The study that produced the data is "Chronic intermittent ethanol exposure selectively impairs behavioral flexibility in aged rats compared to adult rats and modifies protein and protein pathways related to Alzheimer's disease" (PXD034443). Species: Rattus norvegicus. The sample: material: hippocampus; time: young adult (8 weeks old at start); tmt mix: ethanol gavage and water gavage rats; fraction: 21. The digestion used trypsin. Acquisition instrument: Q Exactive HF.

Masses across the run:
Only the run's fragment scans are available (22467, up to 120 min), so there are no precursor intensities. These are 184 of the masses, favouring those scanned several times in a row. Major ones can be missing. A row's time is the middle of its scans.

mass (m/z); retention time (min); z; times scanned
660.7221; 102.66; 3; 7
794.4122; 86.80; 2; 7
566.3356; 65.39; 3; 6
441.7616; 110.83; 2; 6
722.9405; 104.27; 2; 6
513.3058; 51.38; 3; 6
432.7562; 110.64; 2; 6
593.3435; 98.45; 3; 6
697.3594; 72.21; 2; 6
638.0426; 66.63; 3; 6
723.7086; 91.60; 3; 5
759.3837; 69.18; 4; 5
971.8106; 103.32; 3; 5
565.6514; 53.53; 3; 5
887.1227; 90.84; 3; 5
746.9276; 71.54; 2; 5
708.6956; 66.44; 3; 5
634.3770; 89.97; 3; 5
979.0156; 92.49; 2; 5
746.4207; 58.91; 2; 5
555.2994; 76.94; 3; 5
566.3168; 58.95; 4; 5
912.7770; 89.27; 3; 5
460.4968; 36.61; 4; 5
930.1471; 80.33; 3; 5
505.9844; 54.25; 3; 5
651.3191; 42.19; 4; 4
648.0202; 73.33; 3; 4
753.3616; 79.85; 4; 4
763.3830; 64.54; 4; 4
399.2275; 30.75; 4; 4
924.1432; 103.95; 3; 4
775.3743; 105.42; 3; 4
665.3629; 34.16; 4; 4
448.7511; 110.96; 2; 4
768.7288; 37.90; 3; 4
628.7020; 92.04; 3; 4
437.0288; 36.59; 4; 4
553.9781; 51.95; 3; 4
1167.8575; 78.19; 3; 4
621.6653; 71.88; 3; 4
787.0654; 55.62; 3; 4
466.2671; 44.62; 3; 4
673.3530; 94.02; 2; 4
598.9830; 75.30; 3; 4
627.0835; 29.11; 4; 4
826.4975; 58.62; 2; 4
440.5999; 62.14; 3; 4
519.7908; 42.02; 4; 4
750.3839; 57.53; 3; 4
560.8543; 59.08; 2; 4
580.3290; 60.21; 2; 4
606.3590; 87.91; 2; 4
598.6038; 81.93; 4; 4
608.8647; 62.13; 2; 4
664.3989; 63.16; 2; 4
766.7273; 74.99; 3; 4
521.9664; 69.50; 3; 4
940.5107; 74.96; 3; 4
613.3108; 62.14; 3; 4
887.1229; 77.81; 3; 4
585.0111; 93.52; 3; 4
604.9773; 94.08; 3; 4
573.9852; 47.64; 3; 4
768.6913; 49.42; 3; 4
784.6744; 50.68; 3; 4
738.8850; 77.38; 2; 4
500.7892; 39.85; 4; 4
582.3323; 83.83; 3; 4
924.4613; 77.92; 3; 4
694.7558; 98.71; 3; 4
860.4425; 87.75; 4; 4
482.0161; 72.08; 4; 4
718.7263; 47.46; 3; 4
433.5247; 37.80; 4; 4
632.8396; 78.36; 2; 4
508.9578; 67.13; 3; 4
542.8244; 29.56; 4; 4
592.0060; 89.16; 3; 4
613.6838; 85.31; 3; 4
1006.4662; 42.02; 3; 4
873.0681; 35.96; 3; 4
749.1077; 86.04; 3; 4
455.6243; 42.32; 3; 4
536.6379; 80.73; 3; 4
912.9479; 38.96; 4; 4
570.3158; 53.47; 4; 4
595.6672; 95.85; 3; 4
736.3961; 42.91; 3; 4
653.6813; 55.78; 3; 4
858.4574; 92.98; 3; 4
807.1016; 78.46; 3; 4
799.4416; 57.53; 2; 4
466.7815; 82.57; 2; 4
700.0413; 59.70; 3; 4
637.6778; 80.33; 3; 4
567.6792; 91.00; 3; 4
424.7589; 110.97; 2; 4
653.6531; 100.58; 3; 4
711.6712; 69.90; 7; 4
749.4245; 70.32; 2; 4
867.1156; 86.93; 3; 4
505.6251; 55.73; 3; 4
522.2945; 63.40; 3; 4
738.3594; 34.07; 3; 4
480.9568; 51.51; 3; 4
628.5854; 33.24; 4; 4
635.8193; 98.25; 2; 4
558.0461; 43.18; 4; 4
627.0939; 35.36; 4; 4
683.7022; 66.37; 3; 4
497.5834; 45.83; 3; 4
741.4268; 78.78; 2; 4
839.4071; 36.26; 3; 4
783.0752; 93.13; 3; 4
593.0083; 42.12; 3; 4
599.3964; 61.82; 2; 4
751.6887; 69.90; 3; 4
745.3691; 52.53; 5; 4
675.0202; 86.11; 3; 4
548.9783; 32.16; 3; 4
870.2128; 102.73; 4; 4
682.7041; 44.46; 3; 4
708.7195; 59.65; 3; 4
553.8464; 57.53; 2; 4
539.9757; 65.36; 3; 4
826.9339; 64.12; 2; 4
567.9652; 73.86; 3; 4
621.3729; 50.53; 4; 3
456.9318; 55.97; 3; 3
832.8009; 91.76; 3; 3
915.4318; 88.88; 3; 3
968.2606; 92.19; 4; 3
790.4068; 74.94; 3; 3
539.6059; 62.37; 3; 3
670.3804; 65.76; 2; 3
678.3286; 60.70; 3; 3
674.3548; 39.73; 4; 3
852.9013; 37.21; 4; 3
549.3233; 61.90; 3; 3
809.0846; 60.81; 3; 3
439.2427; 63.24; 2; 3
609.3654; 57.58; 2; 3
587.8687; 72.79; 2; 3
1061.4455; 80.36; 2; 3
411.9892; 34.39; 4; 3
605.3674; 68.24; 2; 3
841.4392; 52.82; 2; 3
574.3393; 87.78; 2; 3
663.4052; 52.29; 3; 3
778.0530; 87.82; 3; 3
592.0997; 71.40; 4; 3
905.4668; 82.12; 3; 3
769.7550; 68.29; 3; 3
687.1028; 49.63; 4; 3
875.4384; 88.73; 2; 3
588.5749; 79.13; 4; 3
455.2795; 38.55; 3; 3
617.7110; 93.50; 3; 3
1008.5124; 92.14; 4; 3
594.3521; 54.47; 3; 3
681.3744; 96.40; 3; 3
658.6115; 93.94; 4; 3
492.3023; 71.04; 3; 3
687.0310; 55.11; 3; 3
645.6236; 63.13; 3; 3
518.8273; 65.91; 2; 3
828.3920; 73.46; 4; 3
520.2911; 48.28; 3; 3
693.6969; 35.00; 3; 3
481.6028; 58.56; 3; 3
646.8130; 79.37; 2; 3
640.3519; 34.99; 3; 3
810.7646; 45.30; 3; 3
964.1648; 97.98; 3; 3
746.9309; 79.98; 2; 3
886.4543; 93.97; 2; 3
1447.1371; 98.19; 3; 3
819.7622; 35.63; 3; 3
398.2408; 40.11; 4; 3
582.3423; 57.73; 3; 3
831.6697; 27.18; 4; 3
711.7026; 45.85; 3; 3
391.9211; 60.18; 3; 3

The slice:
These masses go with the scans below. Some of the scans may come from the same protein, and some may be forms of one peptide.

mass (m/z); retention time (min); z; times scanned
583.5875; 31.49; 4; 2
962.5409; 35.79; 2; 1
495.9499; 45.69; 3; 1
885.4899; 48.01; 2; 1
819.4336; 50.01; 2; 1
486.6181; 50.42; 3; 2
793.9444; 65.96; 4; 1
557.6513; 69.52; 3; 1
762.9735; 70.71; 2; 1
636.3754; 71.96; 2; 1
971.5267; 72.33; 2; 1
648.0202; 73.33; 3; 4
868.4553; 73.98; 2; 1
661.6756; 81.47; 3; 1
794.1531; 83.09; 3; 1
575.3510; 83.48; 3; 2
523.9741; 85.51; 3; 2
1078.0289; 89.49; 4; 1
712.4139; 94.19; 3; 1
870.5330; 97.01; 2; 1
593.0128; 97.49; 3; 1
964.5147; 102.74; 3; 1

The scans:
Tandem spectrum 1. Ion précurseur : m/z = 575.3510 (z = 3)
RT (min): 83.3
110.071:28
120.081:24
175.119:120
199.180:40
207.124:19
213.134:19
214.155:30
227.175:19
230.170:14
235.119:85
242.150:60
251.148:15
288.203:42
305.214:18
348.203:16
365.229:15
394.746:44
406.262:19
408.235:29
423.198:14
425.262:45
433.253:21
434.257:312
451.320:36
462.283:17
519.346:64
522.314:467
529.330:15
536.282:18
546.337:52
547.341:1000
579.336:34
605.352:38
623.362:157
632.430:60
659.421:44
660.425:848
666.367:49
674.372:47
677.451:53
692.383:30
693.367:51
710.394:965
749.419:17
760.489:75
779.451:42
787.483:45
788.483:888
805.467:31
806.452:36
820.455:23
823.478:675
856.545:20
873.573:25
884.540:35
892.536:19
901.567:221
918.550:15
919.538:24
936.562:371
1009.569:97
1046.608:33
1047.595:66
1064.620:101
Ions assigned:
mz,ion
175.119,y1
288.203,y2
425.262,y3
213.134,y3++
522.314,y4
623.362,y5
710.394,y6
823.478,y7
936.562,y8
1064.620,y9
434.257,b1
547.341,b2
660.425,b3
788.483,b4
901.567,b5
408.235,y3-NH3
605.352,y5-H2O
692.383,y6-H2O
693.367,y6-NH3
805.467,y7-H2O
806.452,y7-NH3
918.550,y8-H2O
919.538,y8-NH3
1046.608,y9-H2O
1047.595,y9-NH3
529.330,b2-H2O
884.540,b5-NH3
406.262,a1
519.346,a2
632.430,a3
760.489,a4
873.573,a5
199.180,int. LL-CO
207.124,int. PH-CO
214.155,int. LQ-CO
227.175,int. LL
235.119,int. PH
242.150,int. LQ
251.148,int. HL
348.203,int. PHL
423.198,int. STPH
110.071,immonium H
305.214,intact tag
Candidate: (+304.21)-ELLQLLSTPHLR
Conf.: confident
Alternative assignments: none
Protein: MAGUK p55 subfamily member 3 (Mpp3, O88954)

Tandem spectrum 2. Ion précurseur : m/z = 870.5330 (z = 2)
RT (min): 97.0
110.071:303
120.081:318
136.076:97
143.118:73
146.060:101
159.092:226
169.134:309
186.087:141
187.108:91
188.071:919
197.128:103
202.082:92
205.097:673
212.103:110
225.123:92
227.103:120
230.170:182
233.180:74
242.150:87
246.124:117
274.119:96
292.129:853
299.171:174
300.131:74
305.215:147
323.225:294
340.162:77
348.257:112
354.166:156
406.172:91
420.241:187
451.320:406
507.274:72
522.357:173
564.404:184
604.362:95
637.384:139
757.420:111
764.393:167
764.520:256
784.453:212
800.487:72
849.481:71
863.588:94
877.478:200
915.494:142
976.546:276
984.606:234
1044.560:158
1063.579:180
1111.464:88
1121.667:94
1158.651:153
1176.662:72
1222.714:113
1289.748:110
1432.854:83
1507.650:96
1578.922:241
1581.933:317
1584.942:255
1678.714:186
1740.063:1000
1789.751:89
Ions assigned:
mz,ion
451.320,y1
564.404,y2
764.520,y4
863.588,y5
604.362,b3
764.393,b4
877.478,b5
976.546,b6
1063.579,b7
1176.662,b8
1289.748,b9
1158.651,b8-H2O
849.481,a5
1740.063,p
305.215,intact tag
Candidate: (+304.21)-GLEC(+57.02)LVSILK(+304.21)
Conf.: confident
Alternative assignments: none
Protein: Brefeldin A-inhibited guanine nucleotide-exchange protein 1 (Arfgef1, D4A631) (or a close relative)

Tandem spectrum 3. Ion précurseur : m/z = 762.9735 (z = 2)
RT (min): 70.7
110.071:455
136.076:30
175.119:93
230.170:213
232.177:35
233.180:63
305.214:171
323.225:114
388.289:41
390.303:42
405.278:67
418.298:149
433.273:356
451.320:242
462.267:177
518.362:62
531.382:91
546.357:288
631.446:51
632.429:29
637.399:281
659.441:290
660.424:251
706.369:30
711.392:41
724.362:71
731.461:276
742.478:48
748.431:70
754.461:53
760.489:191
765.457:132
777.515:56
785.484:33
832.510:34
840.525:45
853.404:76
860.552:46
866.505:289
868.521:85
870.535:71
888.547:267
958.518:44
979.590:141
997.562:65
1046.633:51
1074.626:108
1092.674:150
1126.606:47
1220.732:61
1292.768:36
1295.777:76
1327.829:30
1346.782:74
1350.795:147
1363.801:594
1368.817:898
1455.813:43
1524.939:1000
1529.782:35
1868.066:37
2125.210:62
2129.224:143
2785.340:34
Ions assigned:
mz,ion
451.320,y1
637.399,y2
765.457,y3
866.505,y4
979.590,y5
1092.674,y6
433.273,b1
546.357,b2
659.441,b3
760.489,b4
888.547,b5
1074.626,b6
748.431,y3-NH3
742.478,b4-H2O
870.535,b5-H2O
405.278,a1
518.362,a2
631.446,a3
860.552,a5
1046.633,a6
754.461,p-NH3++
1524.939,p
305.214,intact tag
Candidate: (+304.21)-QLLTQWK(+304.21)
Conf.: confident
Alternative assignments: none
Protein: FRY microtubule binding protein (Fry, A0A096MKB4)

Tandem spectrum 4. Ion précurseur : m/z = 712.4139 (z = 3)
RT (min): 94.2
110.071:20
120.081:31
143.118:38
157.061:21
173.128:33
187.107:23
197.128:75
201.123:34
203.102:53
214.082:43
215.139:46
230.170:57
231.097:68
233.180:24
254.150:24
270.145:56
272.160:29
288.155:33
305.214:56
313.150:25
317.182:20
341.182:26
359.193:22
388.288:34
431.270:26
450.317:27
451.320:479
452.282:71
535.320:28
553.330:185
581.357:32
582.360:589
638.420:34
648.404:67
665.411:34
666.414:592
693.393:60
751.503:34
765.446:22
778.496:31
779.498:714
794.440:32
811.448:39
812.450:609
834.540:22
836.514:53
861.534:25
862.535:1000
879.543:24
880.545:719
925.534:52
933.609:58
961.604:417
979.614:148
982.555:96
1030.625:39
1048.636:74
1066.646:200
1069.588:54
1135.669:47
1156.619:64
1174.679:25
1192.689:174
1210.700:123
Ions assigned:
mz,ion
451.320,y1
582.360,y2
812.450,y4
925.534,y5
982.555,y6
1069.588,y7
1156.619,y8
452.282,b1
553.330,b2
666.414,b3
779.498,b4
880.545,b5
979.614,b6
1066.646,b7
1210.700,b9
693.393,y3-H2O
794.440,y4-H2O
535.320,b2-H2O
648.404,b3-H2O
862.535,b5-H2O
961.604,b6-H2O
1048.636,b7-H2O
1135.669,b8-H2O
1192.689,b9-H2O
638.420,a3
751.503,a4
173.128,int. TV-CO
187.107,int. VS
197.128,int. TL-H2O
201.123,int. TV
203.102,int. TE-CO
215.139,int. TL
231.097,int. TE
254.150,int. GIT-H2O
270.145,int. TVS-H2O
272.160,int. GIT
288.155,int. TVS
359.193,int. SGIT
120.081,immonium F
305.214,intact tag
Candidate: (+304.21)-FTLLTVSSGITEMK(+304.21)
Conf.: confident
Alternative assignments: none
Protein: Brefeldin A-inhibited guanine nucleotide-exchange protein 1 (Arfgef1, D4A631)

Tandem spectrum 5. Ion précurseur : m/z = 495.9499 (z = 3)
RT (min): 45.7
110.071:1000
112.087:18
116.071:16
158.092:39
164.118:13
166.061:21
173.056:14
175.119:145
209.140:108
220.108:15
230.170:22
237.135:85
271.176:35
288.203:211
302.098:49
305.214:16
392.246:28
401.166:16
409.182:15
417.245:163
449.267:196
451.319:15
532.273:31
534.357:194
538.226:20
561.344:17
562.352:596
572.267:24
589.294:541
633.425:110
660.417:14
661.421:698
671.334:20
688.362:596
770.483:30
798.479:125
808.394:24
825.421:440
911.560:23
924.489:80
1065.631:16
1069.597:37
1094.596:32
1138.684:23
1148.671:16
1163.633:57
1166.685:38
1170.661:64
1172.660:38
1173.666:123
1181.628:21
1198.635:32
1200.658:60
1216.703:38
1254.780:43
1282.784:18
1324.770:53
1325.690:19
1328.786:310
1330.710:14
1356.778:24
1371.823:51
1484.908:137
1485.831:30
Ions assigned:
mz,ion
175.119,y1
288.203,y2
417.245,y3
532.273,y4
589.294,y5
688.362,y6
825.421,y7
924.489,y8
1094.596,y10
392.246,b1
449.267,b2
562.352,b3
661.421,b4
798.479,b5
1069.597,b8
1198.635,b9
158.092,y1-NH3
271.176,y2-NH3
572.267,y5-NH3
671.334,y6-NH3
808.394,y7-NH3
534.357,a3
633.425,a4
770.483,a5
1485.831,p
173.056,int. GD
209.140,int. VH-CO
237.135,int. VH
302.098,int. GDE
401.166,int. VGDE
409.182,int. HVGD
110.071,immonium H
112.087,immonium R-NH3
305.214,intact tag
Candidate: (+304.21)-SGLVHVGDELR
Conf.: confident
Alternative assignments: none
Protein: MAGUK p55 subfamily member 3 (Mpp3, O88954)

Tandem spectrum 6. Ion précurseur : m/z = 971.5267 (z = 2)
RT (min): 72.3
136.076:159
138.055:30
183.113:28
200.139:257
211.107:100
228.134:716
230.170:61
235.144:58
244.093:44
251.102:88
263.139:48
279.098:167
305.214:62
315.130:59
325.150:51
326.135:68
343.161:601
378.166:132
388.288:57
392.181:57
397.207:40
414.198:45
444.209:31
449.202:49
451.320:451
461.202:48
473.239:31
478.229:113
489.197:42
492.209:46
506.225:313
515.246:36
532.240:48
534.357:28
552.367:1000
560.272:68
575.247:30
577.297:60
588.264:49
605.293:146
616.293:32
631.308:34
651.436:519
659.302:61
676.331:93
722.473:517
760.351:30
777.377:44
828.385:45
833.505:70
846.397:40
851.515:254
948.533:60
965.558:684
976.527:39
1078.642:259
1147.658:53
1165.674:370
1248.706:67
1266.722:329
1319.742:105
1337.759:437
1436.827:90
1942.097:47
Ions assigned:
mz,ion
451.320,y1
552.367,y2
651.436,y3
722.473,y4
851.515,y5
965.558,y6
1078.642,y7
1165.674,y8
1266.722,y9
1337.759,y10
1436.827,y11
228.134,b2
343.161,b3
506.225,b4
605.293,b5
676.331,b6
777.377,b7
534.357,y2-H2O
833.505,y5-H2O
948.533,y6-NH3
1147.658,y8-H2O
1248.706,y9-H2O
1319.742,y10-H2O
211.107,b2-NH3
325.150,b3-H2O
326.135,b3-NH3
489.197,b4-NH3
588.264,b5-NH3
659.302,b6-NH3
760.351,b7-NH3
846.397,b8-H2O
200.139,a2
478.229,a4
577.297,a5
235.144,int. YV-CO
244.093,int. NE
251.102,int. DY-CO
263.139,int. YV
279.098,int. DY
315.130,int. NEA
378.166,int. DYV
392.181,int. LDY
414.198,int. NEAV
444.209,int. SINE
449.202,int. DYVA
136.076,immonium Y
305.214,intact tag
Candidate: NLDYVATSINEAVTK(+304.21)
Conf.: confident
Alternative assignments: none
Protein: Aspartate aminotransferase, cytoplasmic (Got1, P13221)

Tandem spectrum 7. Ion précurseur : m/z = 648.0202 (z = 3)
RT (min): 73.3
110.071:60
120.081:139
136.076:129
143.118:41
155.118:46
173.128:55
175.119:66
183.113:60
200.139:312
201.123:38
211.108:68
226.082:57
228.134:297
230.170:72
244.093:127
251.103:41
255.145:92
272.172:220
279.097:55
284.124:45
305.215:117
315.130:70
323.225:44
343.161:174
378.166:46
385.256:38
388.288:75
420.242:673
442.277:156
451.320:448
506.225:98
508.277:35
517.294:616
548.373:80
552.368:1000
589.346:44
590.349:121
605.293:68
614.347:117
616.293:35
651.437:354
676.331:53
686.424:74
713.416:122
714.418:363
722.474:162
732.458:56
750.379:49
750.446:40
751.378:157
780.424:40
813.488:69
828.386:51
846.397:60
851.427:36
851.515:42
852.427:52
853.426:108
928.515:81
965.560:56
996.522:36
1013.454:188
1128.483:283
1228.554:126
The same neutral mass as scan 6, in a different charge state. The peaks in common include that scan's b5, b6, y1, y2, y3, y4, y5 and y6.
Ions assigned:
mz,ion
451.320,y1
552.368,y2
651.437,y3
722.474,y4
851.515,y5
965.560,y6
228.134,b2
343.161,b3
506.225,b4
605.293,b5
676.331,b6
211.108,b2-NH3
846.397,b8-H2O
200.139,a2
315.130,int. NEA
378.166,int. DYV
136.076,immonium Y
305.215,intact tag
Candidate: NLDYVATSINEAVTK(+304.21)
Conf.: confident
Alternative assignments: none
Protein: Aspartate aminotransferase, cytoplasmic (Got1, P13221)

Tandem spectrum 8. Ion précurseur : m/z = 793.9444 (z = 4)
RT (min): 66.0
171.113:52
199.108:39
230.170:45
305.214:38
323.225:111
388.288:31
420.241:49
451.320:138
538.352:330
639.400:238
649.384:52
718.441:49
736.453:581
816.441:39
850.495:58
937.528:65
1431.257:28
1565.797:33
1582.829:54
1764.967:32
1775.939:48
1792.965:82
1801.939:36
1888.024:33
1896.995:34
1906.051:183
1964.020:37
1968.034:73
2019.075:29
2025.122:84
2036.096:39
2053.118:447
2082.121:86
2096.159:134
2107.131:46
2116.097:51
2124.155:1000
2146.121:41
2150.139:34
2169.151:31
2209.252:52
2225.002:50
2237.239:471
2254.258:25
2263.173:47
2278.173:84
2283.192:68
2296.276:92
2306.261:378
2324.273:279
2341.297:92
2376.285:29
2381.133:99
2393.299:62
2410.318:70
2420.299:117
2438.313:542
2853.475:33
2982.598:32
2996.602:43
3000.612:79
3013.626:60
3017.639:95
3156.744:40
Ions assigned: no assignments
Candidate: none found

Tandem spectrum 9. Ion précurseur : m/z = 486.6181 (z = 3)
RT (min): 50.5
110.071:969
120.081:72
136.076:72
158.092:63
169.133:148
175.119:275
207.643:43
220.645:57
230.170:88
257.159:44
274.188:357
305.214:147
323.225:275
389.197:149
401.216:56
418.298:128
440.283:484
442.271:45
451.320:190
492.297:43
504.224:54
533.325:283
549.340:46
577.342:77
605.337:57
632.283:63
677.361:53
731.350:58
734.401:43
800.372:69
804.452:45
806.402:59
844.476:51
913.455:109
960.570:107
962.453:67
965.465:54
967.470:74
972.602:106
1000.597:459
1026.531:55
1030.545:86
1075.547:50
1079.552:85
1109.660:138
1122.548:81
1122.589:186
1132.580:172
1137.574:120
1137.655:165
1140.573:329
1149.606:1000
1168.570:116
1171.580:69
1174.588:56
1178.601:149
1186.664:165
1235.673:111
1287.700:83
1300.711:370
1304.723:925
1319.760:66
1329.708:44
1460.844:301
Ions assigned: no assignments
Candidate: no reliable match

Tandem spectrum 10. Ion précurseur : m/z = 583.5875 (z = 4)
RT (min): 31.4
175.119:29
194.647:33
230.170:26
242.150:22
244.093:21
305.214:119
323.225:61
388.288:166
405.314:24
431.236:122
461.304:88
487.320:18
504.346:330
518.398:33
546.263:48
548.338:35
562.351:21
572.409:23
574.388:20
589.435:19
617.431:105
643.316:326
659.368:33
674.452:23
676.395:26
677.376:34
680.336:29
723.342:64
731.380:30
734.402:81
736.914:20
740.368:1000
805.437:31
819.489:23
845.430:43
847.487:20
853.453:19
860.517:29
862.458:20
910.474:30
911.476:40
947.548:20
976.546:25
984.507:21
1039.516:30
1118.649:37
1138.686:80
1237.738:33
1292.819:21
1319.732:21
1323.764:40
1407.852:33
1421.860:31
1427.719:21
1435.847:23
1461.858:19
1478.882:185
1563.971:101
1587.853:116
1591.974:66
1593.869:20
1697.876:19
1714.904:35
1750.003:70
Ions assigned:
mz,ion
175.119,y1
431.236,y3
546.263,y4
643.316,y5
740.368,y6
853.453,y7
910.474,y8
1039.516,y9
1714.904,y12
504.346,b2
617.431,b3
860.517,b5
1292.819,b6
1421.860,b7
1478.882,b8
1591.974,b9
723.342,y6-NH3
1697.876,y12-NH3
487.320,b2-NH3
1461.858,b8-NH3
589.435,a3
1563.971,a9
242.150,int. IQ
244.093,int. QD
548.338,int. DK(+304.21)
562.351,int. K(+304.21)E
659.368,int. DK(+304.21)E-H2O
674.452,int. K(+304.21)IQ
676.395,int. QDK(+304.21)
677.376,int. DK(+304.21)E
734.402,int. DK(+304.21)EG
805.437,int. QDK(+304.21)E
305.214,intact tag
Candidate: AK(+304.21)IQDK(+304.21)EGIPPDQQR
Conf.: confident
Alternative assignments: none
Protein: Ubiquitin-ribosomal protein eL40 fusion protein (Uba52, P62986) (or a close relative)

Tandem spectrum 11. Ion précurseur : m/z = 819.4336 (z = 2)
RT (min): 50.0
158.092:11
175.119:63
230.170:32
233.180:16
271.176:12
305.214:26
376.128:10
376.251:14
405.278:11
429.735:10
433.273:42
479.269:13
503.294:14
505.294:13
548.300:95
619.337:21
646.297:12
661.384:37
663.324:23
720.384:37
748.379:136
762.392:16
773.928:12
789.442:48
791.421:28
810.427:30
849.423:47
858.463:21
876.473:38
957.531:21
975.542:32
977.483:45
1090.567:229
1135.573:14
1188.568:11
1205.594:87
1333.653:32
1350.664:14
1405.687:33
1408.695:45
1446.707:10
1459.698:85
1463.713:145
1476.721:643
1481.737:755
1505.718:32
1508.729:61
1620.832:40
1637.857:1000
Ions assigned:
mz,ion
175.119,y1
503.294,y4
663.324,y5
762.392,y6
849.423,y7
977.483,y8
1090.567,y9
1205.594,y10
433.273,b1
548.300,b2
661.384,b3
789.442,b4
876.473,b5
975.542,b6
1135.573,b7
1350.664,b9
158.092,y1-NH3
271.176,y2-NH3
646.297,y5-NH3
1188.568,y10-NH3
858.463,b5-H2O
957.531,b6-H2O
405.278,a1
810.427,p-H2O++
1637.857,p
376.128,int. C(+57.02)SQ
305.214,intact tag
Candidate: (+304.21)-QDLQSVC(+57.02)SQLR
Conf.: confident
Alternative assignments: none
Protein: MAGUK p55 subfamily member 3 (Mpp3, O88954)

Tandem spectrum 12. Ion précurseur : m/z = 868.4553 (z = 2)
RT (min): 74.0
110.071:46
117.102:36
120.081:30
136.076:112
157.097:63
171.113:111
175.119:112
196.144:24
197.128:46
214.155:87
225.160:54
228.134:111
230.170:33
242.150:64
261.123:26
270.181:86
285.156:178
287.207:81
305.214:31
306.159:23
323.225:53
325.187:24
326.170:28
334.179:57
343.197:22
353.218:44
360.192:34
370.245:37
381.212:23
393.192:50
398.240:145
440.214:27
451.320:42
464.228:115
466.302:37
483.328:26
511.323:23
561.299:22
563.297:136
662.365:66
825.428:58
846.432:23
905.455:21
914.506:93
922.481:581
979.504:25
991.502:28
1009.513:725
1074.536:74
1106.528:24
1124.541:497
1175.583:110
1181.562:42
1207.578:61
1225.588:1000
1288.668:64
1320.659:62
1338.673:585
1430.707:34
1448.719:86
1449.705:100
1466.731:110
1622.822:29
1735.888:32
Ions assigned:
mz,ion
175.119,y1
306.159,y2
393.192,y3
464.228,y4
563.297,y5
662.365,y6
825.428,y7
922.481,y8
1009.513,y9
1124.541,y10
1225.588,y11
1338.673,y12
1466.731,y13
1622.822,y15
171.113,b2
270.181,b3
398.240,b4
511.323,b5
1074.536,b10
905.455,y8-NH3
991.502,y9-H2O
1106.528,y10-H2O
1207.578,y11-H2O
1320.659,y12-H2O
1448.719,y13-H2O
1449.705,y13-NH3
381.212,b4-NH3
370.245,a4
483.328,a5
157.097,int. GV
214.155,int. QL-CO
228.134,int. VQ
242.150,int. QL
261.123,int. PY
285.156,int. GVQ
325.187,int. QLT-H2O
343.197,int. QLT
360.192,int. PYV
136.076,immonium Y
Candidate: IGVQLTDSPYVVASMR
Conf.: confident
Alternative assignments: none
Protein: Phosphoenolpyruvate carboxykinase [GTP], mitochondrial (Pck2, F1LQJ7)

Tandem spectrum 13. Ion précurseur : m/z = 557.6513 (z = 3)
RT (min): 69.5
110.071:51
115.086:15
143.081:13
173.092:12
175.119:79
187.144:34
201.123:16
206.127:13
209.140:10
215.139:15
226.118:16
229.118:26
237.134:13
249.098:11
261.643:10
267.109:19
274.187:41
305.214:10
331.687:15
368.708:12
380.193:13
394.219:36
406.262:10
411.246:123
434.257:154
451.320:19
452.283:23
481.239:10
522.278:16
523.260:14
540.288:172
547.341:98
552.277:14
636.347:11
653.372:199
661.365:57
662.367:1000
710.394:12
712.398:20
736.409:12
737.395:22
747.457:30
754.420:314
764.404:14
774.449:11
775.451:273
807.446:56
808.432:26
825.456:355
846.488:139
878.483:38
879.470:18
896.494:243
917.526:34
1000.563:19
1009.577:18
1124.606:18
Ions assigned:
mz,ion
175.119,y1
274.187,y2
411.246,y3
206.127,y3++
540.288,y4
653.372,y5
754.420,y6
825.456,y7
896.494,y8
1009.577,y9
1124.606,y10
434.257,b1
547.341,b2
662.367,b3
775.451,b4
846.488,b5
917.526,b6
394.219,y3-NH3
522.278,y4-H2O
523.260,y4-NH3
261.643,y4-H2O++
636.347,y5-NH3
736.409,y6-H2O
737.395,y6-NH3
368.708,y6-H2O++
807.446,y7-H2O
808.432,y7-NH3
878.483,y8-H2O
879.470,y8-NH3
1000.563,b7-H2O
406.262,a1
747.457,a4
115.086,int. AA-CO
143.081,int. AA
173.092,int. AT
187.144,int. TL-CO
201.123,int. ID-CO
209.140,int. HV-CO
215.139,int. TL
229.118,int. ID
237.134,int. HV
249.098,int. EH-H2O
267.109,int. EH
380.193,int. LEH
481.239,int. TLEH
110.071,immonium H
305.214,intact tag
Candidate: (+304.21)-EIDIAATLEHVR
Conf.: confident
Alternative assignments: none
Protein: Receptor-type tyrosine-protein phosphatase-like N (Ptprn, Q63259)

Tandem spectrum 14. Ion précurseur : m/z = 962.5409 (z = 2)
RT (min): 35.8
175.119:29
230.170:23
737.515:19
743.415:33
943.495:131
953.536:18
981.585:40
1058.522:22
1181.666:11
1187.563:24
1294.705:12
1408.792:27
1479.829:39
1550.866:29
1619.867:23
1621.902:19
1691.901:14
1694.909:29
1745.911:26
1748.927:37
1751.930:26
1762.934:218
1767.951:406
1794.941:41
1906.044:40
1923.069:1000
Ions assigned:
mz,ion
175.119,y1
743.415,y7
943.495,y9
1058.522,y10
1187.563,y11
737.515,b1
981.585,b3
1181.666,b5
1408.792,b7
1479.829,b8
1550.866,b9
1621.902,b10
953.536,p-H2O++
Candidate: (+304.21)-K(+304.21)EDAENLAAAQR
Conf.: confident
Alternative assignments: none
Protein: Brefeldin A-inhibited guanine nucleotide-exchange protein 1 (Arfgef1, D4A631)

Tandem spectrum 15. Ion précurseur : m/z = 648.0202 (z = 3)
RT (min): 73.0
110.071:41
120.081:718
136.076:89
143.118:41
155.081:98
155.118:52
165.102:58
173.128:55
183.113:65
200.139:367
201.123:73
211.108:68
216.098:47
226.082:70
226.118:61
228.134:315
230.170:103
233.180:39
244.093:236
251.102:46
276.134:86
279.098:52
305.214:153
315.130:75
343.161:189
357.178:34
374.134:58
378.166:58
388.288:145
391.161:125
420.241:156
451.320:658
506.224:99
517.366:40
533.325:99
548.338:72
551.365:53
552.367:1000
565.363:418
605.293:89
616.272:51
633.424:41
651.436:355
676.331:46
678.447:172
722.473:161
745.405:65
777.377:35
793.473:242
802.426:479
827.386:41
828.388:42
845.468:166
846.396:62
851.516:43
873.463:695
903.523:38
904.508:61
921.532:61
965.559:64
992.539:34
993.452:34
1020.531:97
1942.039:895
The same precursor as scan 7 and at about the same time. Recurring here: scan 7's b5, b6, y1, y2, y3, y4, y5 and y6.
Ions assigned:
mz,ion
451.320,y1
552.367,y2
651.436,y3
722.473,y4
851.516,y5
965.559,y6
228.134,b2
343.161,b3
506.224,b4
605.293,b5
676.331,b6
777.377,b7
633.424,y3-H2O
211.108,b2-NH3
846.396,b8-H2O
200.139,a2
1942.039,p
315.130,int. NEA
357.178,int. INE
378.166,int. DYV
136.076,immonium Y
305.214,intact tag
Candidate: NLDYVATSINEAVTK(+304.21)
Conf.: confident
Alternative assignments: none
Protein: Aspartate aminotransferase, cytoplasmic (Got1, P13221)

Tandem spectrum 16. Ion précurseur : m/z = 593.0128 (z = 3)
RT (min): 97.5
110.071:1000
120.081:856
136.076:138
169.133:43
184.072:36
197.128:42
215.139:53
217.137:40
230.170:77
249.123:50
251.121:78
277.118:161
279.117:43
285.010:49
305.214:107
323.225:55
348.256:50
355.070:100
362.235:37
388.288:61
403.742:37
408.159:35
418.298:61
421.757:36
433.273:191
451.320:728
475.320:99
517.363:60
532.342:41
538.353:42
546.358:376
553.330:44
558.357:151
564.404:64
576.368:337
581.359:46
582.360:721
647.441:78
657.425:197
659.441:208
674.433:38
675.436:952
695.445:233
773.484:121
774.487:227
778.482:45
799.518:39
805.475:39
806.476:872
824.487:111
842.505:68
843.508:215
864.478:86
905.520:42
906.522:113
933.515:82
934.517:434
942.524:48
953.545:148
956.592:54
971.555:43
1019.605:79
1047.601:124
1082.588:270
Ions assigned:
mz,ion
451.320,y1
582.360,y2
695.445,y3
824.487,y4
971.555,y5
362.235,b1
475.320,b2
576.368,b3
675.436,b4
806.476,b5
953.545,b6
1082.588,b7
403.742,y4-H2O++
558.357,b3-H2O
657.425,b4-H2O
647.441,a4
778.482,a5
197.128,int. LT-H2O
215.139,int. LT
249.123,int. FE-CO
251.121,int. MF-CO
277.118,int. FE
279.117,int. MF
408.159,int. MFE
120.081,immonium F
305.214,intact tag
Candidate: (+304.21)-GLTVMFEIMK(+304.21)
Conf.: confident
Alternative assignments: none
Protein: Brefeldin A-inhibited guanine nucleotide-exchange protein 1 (Arfgef1, D4A631) (or a close relative)

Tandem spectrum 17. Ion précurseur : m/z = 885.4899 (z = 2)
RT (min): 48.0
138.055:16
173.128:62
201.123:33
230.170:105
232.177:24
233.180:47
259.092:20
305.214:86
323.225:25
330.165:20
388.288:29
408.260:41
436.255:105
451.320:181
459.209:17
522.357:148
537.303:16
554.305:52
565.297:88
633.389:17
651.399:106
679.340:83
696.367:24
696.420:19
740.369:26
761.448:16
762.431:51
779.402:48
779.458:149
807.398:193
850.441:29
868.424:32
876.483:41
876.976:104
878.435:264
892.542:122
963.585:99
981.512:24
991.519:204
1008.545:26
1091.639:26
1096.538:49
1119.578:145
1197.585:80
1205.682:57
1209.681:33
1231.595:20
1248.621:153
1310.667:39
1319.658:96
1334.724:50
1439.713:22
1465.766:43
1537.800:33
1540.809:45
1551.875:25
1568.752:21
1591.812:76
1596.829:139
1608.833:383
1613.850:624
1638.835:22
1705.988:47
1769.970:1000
Ions assigned:
mz,ion
451.320,y1
522.357,y2
651.399,y3
779.458,y4
892.542,y5
963.585,y6
1091.639,y7
1205.682,y8
1334.724,y9
436.255,b1
565.297,b2
679.340,b3
807.398,b4
878.435,b5
991.519,b6
1119.578,b7
1248.621,b8
1319.658,b9
633.389,y3-H2O
761.448,y4-H2O
762.431,y4-NH3
1231.595,b8-NH3
408.260,a1
537.303,a2
779.402,a4
850.441,a5
876.483,p-H2O++
876.976,p-NH3++
1769.970,p
305.214,intact tag
Candidate: (+304.21)-MENQALQEAK(+304.21)
Conf.: confident
Alternative assignments: none
Protein: Brefeldin A-inhibited guanine nucleotide-exchange protein 1 (Arfgef1, D4A631)

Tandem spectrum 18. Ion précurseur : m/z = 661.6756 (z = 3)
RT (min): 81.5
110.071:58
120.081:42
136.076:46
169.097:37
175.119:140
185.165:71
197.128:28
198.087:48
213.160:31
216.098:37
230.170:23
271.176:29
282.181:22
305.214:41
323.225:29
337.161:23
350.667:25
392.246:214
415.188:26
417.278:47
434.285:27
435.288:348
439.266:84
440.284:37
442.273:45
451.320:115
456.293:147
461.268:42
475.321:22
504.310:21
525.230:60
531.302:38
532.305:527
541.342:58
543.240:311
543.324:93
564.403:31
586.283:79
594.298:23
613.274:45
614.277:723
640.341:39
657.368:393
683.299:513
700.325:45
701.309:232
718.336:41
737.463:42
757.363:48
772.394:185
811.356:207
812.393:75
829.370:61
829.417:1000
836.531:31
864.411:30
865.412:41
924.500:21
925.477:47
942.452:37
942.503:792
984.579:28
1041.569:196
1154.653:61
Ions assigned:
mz,ion
175.119,y1
456.293,y4
543.324,y5
657.368,y6
772.394,y7
829.417,y8
942.503,y9
1041.569,y10
1154.653,y11
392.246,b1
543.240,b2
614.277,b3
701.309,b4
829.370,b5
942.452,b6
271.176,y2-NH3
439.266,y4-NH3
640.341,y6-NH3
812.393,y8-NH3
925.477,y9-NH3
525.230,b2-H2O
683.299,b4-H2O
811.356,b5-H2O
586.283,a3
169.097,int. PA
185.165,int. LV-CO
198.087,int. SQ-H2O
213.160,int. LV
216.098,int. SQ
282.181,int. PAL
305.214,intact tag
Candidate: (+304.21)-SC(+47.98)ASQLVLGDNSPALR
Conf.: probable
Alternative assignments: none
Protein: Aspartate aminotransferase, cytoplasmic (Got1, P13221)

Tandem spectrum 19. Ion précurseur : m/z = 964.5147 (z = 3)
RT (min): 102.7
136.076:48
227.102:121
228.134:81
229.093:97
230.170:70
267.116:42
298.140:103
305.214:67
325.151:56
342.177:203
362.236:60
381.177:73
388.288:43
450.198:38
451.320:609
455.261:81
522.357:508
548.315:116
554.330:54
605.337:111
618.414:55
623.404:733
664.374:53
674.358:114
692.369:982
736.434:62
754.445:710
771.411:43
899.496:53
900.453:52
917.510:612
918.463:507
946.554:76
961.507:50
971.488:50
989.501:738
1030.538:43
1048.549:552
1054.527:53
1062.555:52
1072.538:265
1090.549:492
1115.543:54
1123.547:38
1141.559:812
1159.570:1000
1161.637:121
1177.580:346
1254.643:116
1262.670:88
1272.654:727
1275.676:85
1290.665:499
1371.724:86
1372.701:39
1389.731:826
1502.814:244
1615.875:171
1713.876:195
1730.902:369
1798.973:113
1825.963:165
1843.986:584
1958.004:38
Ions assigned:
mz,ion
451.320,y1
522.357,y2
623.404,y3
754.445,y4
917.510,y5
1048.549,y6
1161.637,y7
1275.676,y8
362.236,b1
548.315,b2
605.337,b3
692.369,b4
918.463,b6
989.501,b7
1090.549,b8
1177.580,b9
1290.665,b10
1389.731,b11
1502.814,b12
1730.902,b14
1843.986,b15
736.434,y4-H2O
899.496,y5-H2O
1030.538,y6-H2O
1372.701,y9-NH3
674.358,b4-H2O
771.411,b5-H2O
900.453,b6-H2O
971.488,b7-H2O
1072.538,b8-H2O
1159.570,b9-H2O
1272.654,b10-H2O
1371.724,b11-H2O
1713.876,b14-NH3
1825.963,b15-H2O
1958.004,b16-NH3
664.374,a4
961.507,a7
1062.555,a8
1262.670,a10
227.102,int. PE
228.134,int. LN
229.093,int. NN
298.140,int. PEA
342.177,int. LNN
455.261,int. LNNL
136.076,immonium Y
305.214,intact tag
Candidate: (+304.21)-GWGSPEATSLVLNNLMYMTAK(+304.21)
Conf.: confident
Alternative assignments: none
Protein: FRY microtubule binding protein (Fry, A0A096MKB4)

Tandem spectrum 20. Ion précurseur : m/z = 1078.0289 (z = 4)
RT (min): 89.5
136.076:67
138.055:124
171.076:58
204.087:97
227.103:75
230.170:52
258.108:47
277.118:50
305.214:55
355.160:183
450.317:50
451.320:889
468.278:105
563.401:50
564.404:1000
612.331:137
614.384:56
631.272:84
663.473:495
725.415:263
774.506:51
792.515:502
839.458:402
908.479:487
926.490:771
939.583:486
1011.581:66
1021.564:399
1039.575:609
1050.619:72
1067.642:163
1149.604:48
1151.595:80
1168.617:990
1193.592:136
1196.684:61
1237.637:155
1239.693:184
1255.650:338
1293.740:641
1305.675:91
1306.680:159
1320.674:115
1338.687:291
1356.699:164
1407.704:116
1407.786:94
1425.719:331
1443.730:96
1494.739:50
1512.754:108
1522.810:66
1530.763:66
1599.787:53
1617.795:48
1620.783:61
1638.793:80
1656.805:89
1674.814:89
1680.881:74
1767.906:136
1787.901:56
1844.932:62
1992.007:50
Ions assigned:
mz,ion
451.320,y1
564.404,y2
663.473,y3
792.515,y4
939.583,y5
1067.642,y6
1196.684,y7
1293.740,y8
1407.786,y9
1522.810,y10
1680.881,y12
1767.906,y13
468.278,b1
612.331,b3
725.415,b4
839.458,b5
926.490,b6
1039.575,b7
1168.617,b8
1255.650,b9
1356.699,b10
1443.730,b11
1530.763,b12
1617.795,b13
1674.814,b14
1787.901,b15
1844.932,b16
774.506,y4-H2O
1050.619,y6-NH3
908.479,b6-H2O
1021.564,b7-H2O
1151.595,b8-NH3
1237.637,b9-H2O
1338.687,b10-H2O
1425.719,b11-H2O
1512.754,b12-H2O
1599.787,b13-H2O
1656.805,b14-H2O
1011.581,a7
227.103,int. PE
258.108,int. EQ
277.118,int. FE
355.160,int. PEQ
631.272,int. PEQFE
136.076,immonium Y
305.214,intact tag
Candidate: (+304.21)-YGSLNSLESTSSSGIGSYSTQMSGTDNPEQFEVLK(+304.21)
Conf.: confident
Alternative assignments: none
Protein: Brefeldin A-inhibited guanine nucleotide-exchange protein 1 (Arfgef1, D4A631)

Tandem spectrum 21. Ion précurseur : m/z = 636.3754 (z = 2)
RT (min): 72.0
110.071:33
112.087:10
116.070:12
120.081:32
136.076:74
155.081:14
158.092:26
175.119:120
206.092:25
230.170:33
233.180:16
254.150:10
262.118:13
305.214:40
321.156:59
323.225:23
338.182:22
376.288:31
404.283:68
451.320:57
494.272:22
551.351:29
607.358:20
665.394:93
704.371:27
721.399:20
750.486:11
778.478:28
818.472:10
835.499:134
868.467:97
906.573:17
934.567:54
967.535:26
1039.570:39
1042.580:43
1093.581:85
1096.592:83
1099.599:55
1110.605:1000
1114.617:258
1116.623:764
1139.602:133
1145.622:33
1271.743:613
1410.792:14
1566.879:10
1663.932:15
Ions assigned:
mz,ion
175.119,y1
338.182,y2
494.272,y4
607.358,y5
721.399,y6
868.467,y7
404.283,b1
551.351,b2
665.394,b3
778.478,b4
835.499,b5
934.567,b6
158.092,y1-NH3
321.156,y2-NH3
704.371,y6-NH3
818.472,b5-NH3
376.288,a1
750.486,a4
906.573,a6
1271.743,p
112.087,immonium R-NH3
120.081,immonium F
136.076,immonium Y
305.214,intact tag
Candidate: (+304.21)-VFNLGVYR
Conf.: confident
Alternative assignments: none
Protein: 6-phosphofructo-2-kinase/fructose-2,6-bisphosphatase 2 (Pfkfb2, Q9JJH5)

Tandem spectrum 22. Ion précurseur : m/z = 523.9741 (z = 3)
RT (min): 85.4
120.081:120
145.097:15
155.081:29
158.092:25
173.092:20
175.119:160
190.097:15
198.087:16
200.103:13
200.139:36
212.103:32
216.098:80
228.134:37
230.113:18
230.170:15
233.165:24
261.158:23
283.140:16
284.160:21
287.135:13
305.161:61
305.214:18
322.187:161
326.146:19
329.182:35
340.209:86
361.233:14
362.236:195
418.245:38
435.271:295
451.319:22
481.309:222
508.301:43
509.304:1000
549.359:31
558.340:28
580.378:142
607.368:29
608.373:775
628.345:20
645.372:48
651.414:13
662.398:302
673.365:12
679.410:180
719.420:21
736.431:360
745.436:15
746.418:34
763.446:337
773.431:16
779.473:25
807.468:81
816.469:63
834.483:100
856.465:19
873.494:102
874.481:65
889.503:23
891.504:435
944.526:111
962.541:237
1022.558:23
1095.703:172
Ions assigned:
mz,ion
175.119,y1
322.187,y2
435.271,y3
662.398,y5
763.446,y6
834.483,y7
891.504,y8
962.541,y9
362.236,b1
509.304,b2
608.373,b3
679.410,b4
736.431,b5
807.468,b6
1022.558,b8
158.092,y1-NH3
305.161,y2-NH3
418.245,y3-NH3
645.372,y5-NH3
745.436,y6-H2O
746.418,y6-NH3
816.469,y7-H2O
873.494,y8-H2O
874.481,y8-NH3
944.526,y9-H2O
481.309,a2
580.378,a3
651.414,a4
779.473,a6
145.097,int. AT-CO
155.081,int. AT-H2O
173.092,int. AT
198.087,int. TN-H2O
200.103,int. AGA
200.139,int. NI-CO
212.103,int. GAT-H2O
216.098,int. TN
228.134,int. NI
230.113,int. GAT
233.165,int. LF-CO
261.158,int. LF
287.135,int. ATN
329.182,int. TNI
120.081,immonium F
305.214,intact tag
Candidate: (+304.21)-GFVAGATNILFR
Conf.: confident
Alternative assignments: none
Protein: AVL9 cell migration associated (Avl9, A0ABK0LC07)

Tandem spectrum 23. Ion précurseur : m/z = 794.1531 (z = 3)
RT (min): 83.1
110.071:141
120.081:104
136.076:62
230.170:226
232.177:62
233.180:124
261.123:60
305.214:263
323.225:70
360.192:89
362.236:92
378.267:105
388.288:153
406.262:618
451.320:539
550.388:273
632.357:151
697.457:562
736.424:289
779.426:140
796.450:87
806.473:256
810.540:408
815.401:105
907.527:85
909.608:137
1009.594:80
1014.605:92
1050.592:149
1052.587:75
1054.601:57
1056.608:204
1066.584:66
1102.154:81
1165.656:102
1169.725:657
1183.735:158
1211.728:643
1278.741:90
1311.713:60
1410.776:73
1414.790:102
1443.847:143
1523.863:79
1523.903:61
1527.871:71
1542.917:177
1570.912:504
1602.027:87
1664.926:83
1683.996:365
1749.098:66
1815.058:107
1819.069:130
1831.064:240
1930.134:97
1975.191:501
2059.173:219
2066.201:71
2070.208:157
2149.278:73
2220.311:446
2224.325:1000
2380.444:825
Ions assigned:
mz,ion
451.320,y1
550.388,y2
697.457,y3
810.540,y4
909.608,y5
1169.725,y7
1602.027,y8
1749.098,y9
1975.191,y11
406.262,b1
632.357,b3
779.426,b4
1211.728,b5
736.424,b7++
1570.912,b8
1683.996,b9
1831.064,b10
1930.134,b11
907.527,b10-NH3++
378.267,a1
1183.735,a5
1542.917,a8
2380.444,p
261.123,int. PY
360.192,int. PYV
806.473,int. PEFK(+304.21)
1066.584,int. PEFK(+304.21)PY
120.081,immonium F
136.076,immonium Y
305.214,intact tag
Candidate: (+304.21)-TPEFK(+304.21)PYVIFVK(+304.21)
Conf.: confident
Alternative assignments: none
Protein: MAGUK p55 subfamily member 3 (Mpp3, O88954)

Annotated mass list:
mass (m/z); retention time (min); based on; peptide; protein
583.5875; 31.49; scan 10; AK(+304.21)IQDK(+304.21)EGIPPDQQR; Uba52 (or a close relative)
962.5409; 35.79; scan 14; (+304.21)-K(+304.21)EDAENLAAAQR; Arfgef1
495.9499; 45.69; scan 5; (+304.21)-SGLVHVGDELR; Mpp3
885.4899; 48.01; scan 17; (+304.21)-MENQALQEAK(+304.21); Arfgef1
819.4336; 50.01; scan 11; (+304.21)-QDLQSVC(+57.02)SQLR; Mpp3
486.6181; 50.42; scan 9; unlabelled; -
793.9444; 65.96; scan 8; unlabelled; -
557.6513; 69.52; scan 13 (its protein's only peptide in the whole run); (+304.21)-EIDIAATLEHVR; Ptprn (rests on one peptide)
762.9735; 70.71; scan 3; (+304.21)-QLLTQWK(+304.21); Fry
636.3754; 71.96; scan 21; (+304.21)-VFNLGVYR; Pfkfb2
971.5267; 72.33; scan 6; NLDYVATSINEAVTK(+304.21); Got1
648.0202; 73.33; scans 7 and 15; NLDYVATSINEAVTK(+304.21); Got1
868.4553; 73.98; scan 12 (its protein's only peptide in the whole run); IGVQLTDSPYVVASMR; Pck2 (rests on one peptide)
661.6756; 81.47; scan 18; (+304.21)-SC(+47.98)ASQLVLGDNSPALR; Got1
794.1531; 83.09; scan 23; (+304.21)-TPEFK(+304.21)PYVIFVK(+304.21); Mpp3
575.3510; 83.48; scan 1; (+304.21)-ELLQLLSTPHLR; Mpp3
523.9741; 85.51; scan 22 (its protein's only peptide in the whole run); (+304.21)-GFVAGATNILFR; Avl9 (rests on one peptide)
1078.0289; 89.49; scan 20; (+304.21)-YGSLNSLESTSSSGIGSYSTQMSGTDNPEQFEVLK(+304.21); Arfgef1
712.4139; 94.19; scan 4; (+304.21)-FTLLTVSSGITEMK(+304.21); Arfgef1
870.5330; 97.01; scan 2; (+304.21)-GLEC(+57.02)LVSILK(+304.21); Arfgef1 (or a close relative)
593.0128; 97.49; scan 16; (+304.21)-GLTVMFEIMK(+304.21); Arfgef1 (or a close relative)
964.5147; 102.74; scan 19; (+304.21)-GWGSPEATSLVLNNLMYMTAK(+304.21); Fry

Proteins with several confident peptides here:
- Scans 1, 5, 11 and 23: 4 peptides of MAGUK p55 subfamily member 3 (Mpp3, O88954). These scans cover residues 90-101, 174-184, 493-504 and 556-566 of its 585 residues.
- Scans 2, 4, 14, 16, 17 and 20: 6 peptides of Brefeldin A-inhibited guanine nucleotide-exchange protein 1 (Arfgef1, D4A631). These scans cover residues 209-218, 609-618, 659-693, 1003-1016, 1401-1410 and 1640-1651 of its 1846 residues. 2 of the peptides could also come from a close relative.
- Scans 3 and 19: 2 peptides of FRY microtubule binding protein (Fry, A0A096MKB4). These scans cover residues 736-742 and 1449-1469 of its 3056 residues.
- Scans 6, 7, 15 and 18: 2 peptides of Aspartate aminotransferase, cytoplasmic (Got1, P13221). These scans cover residues 82-97 and 397-411 of its 413 residues.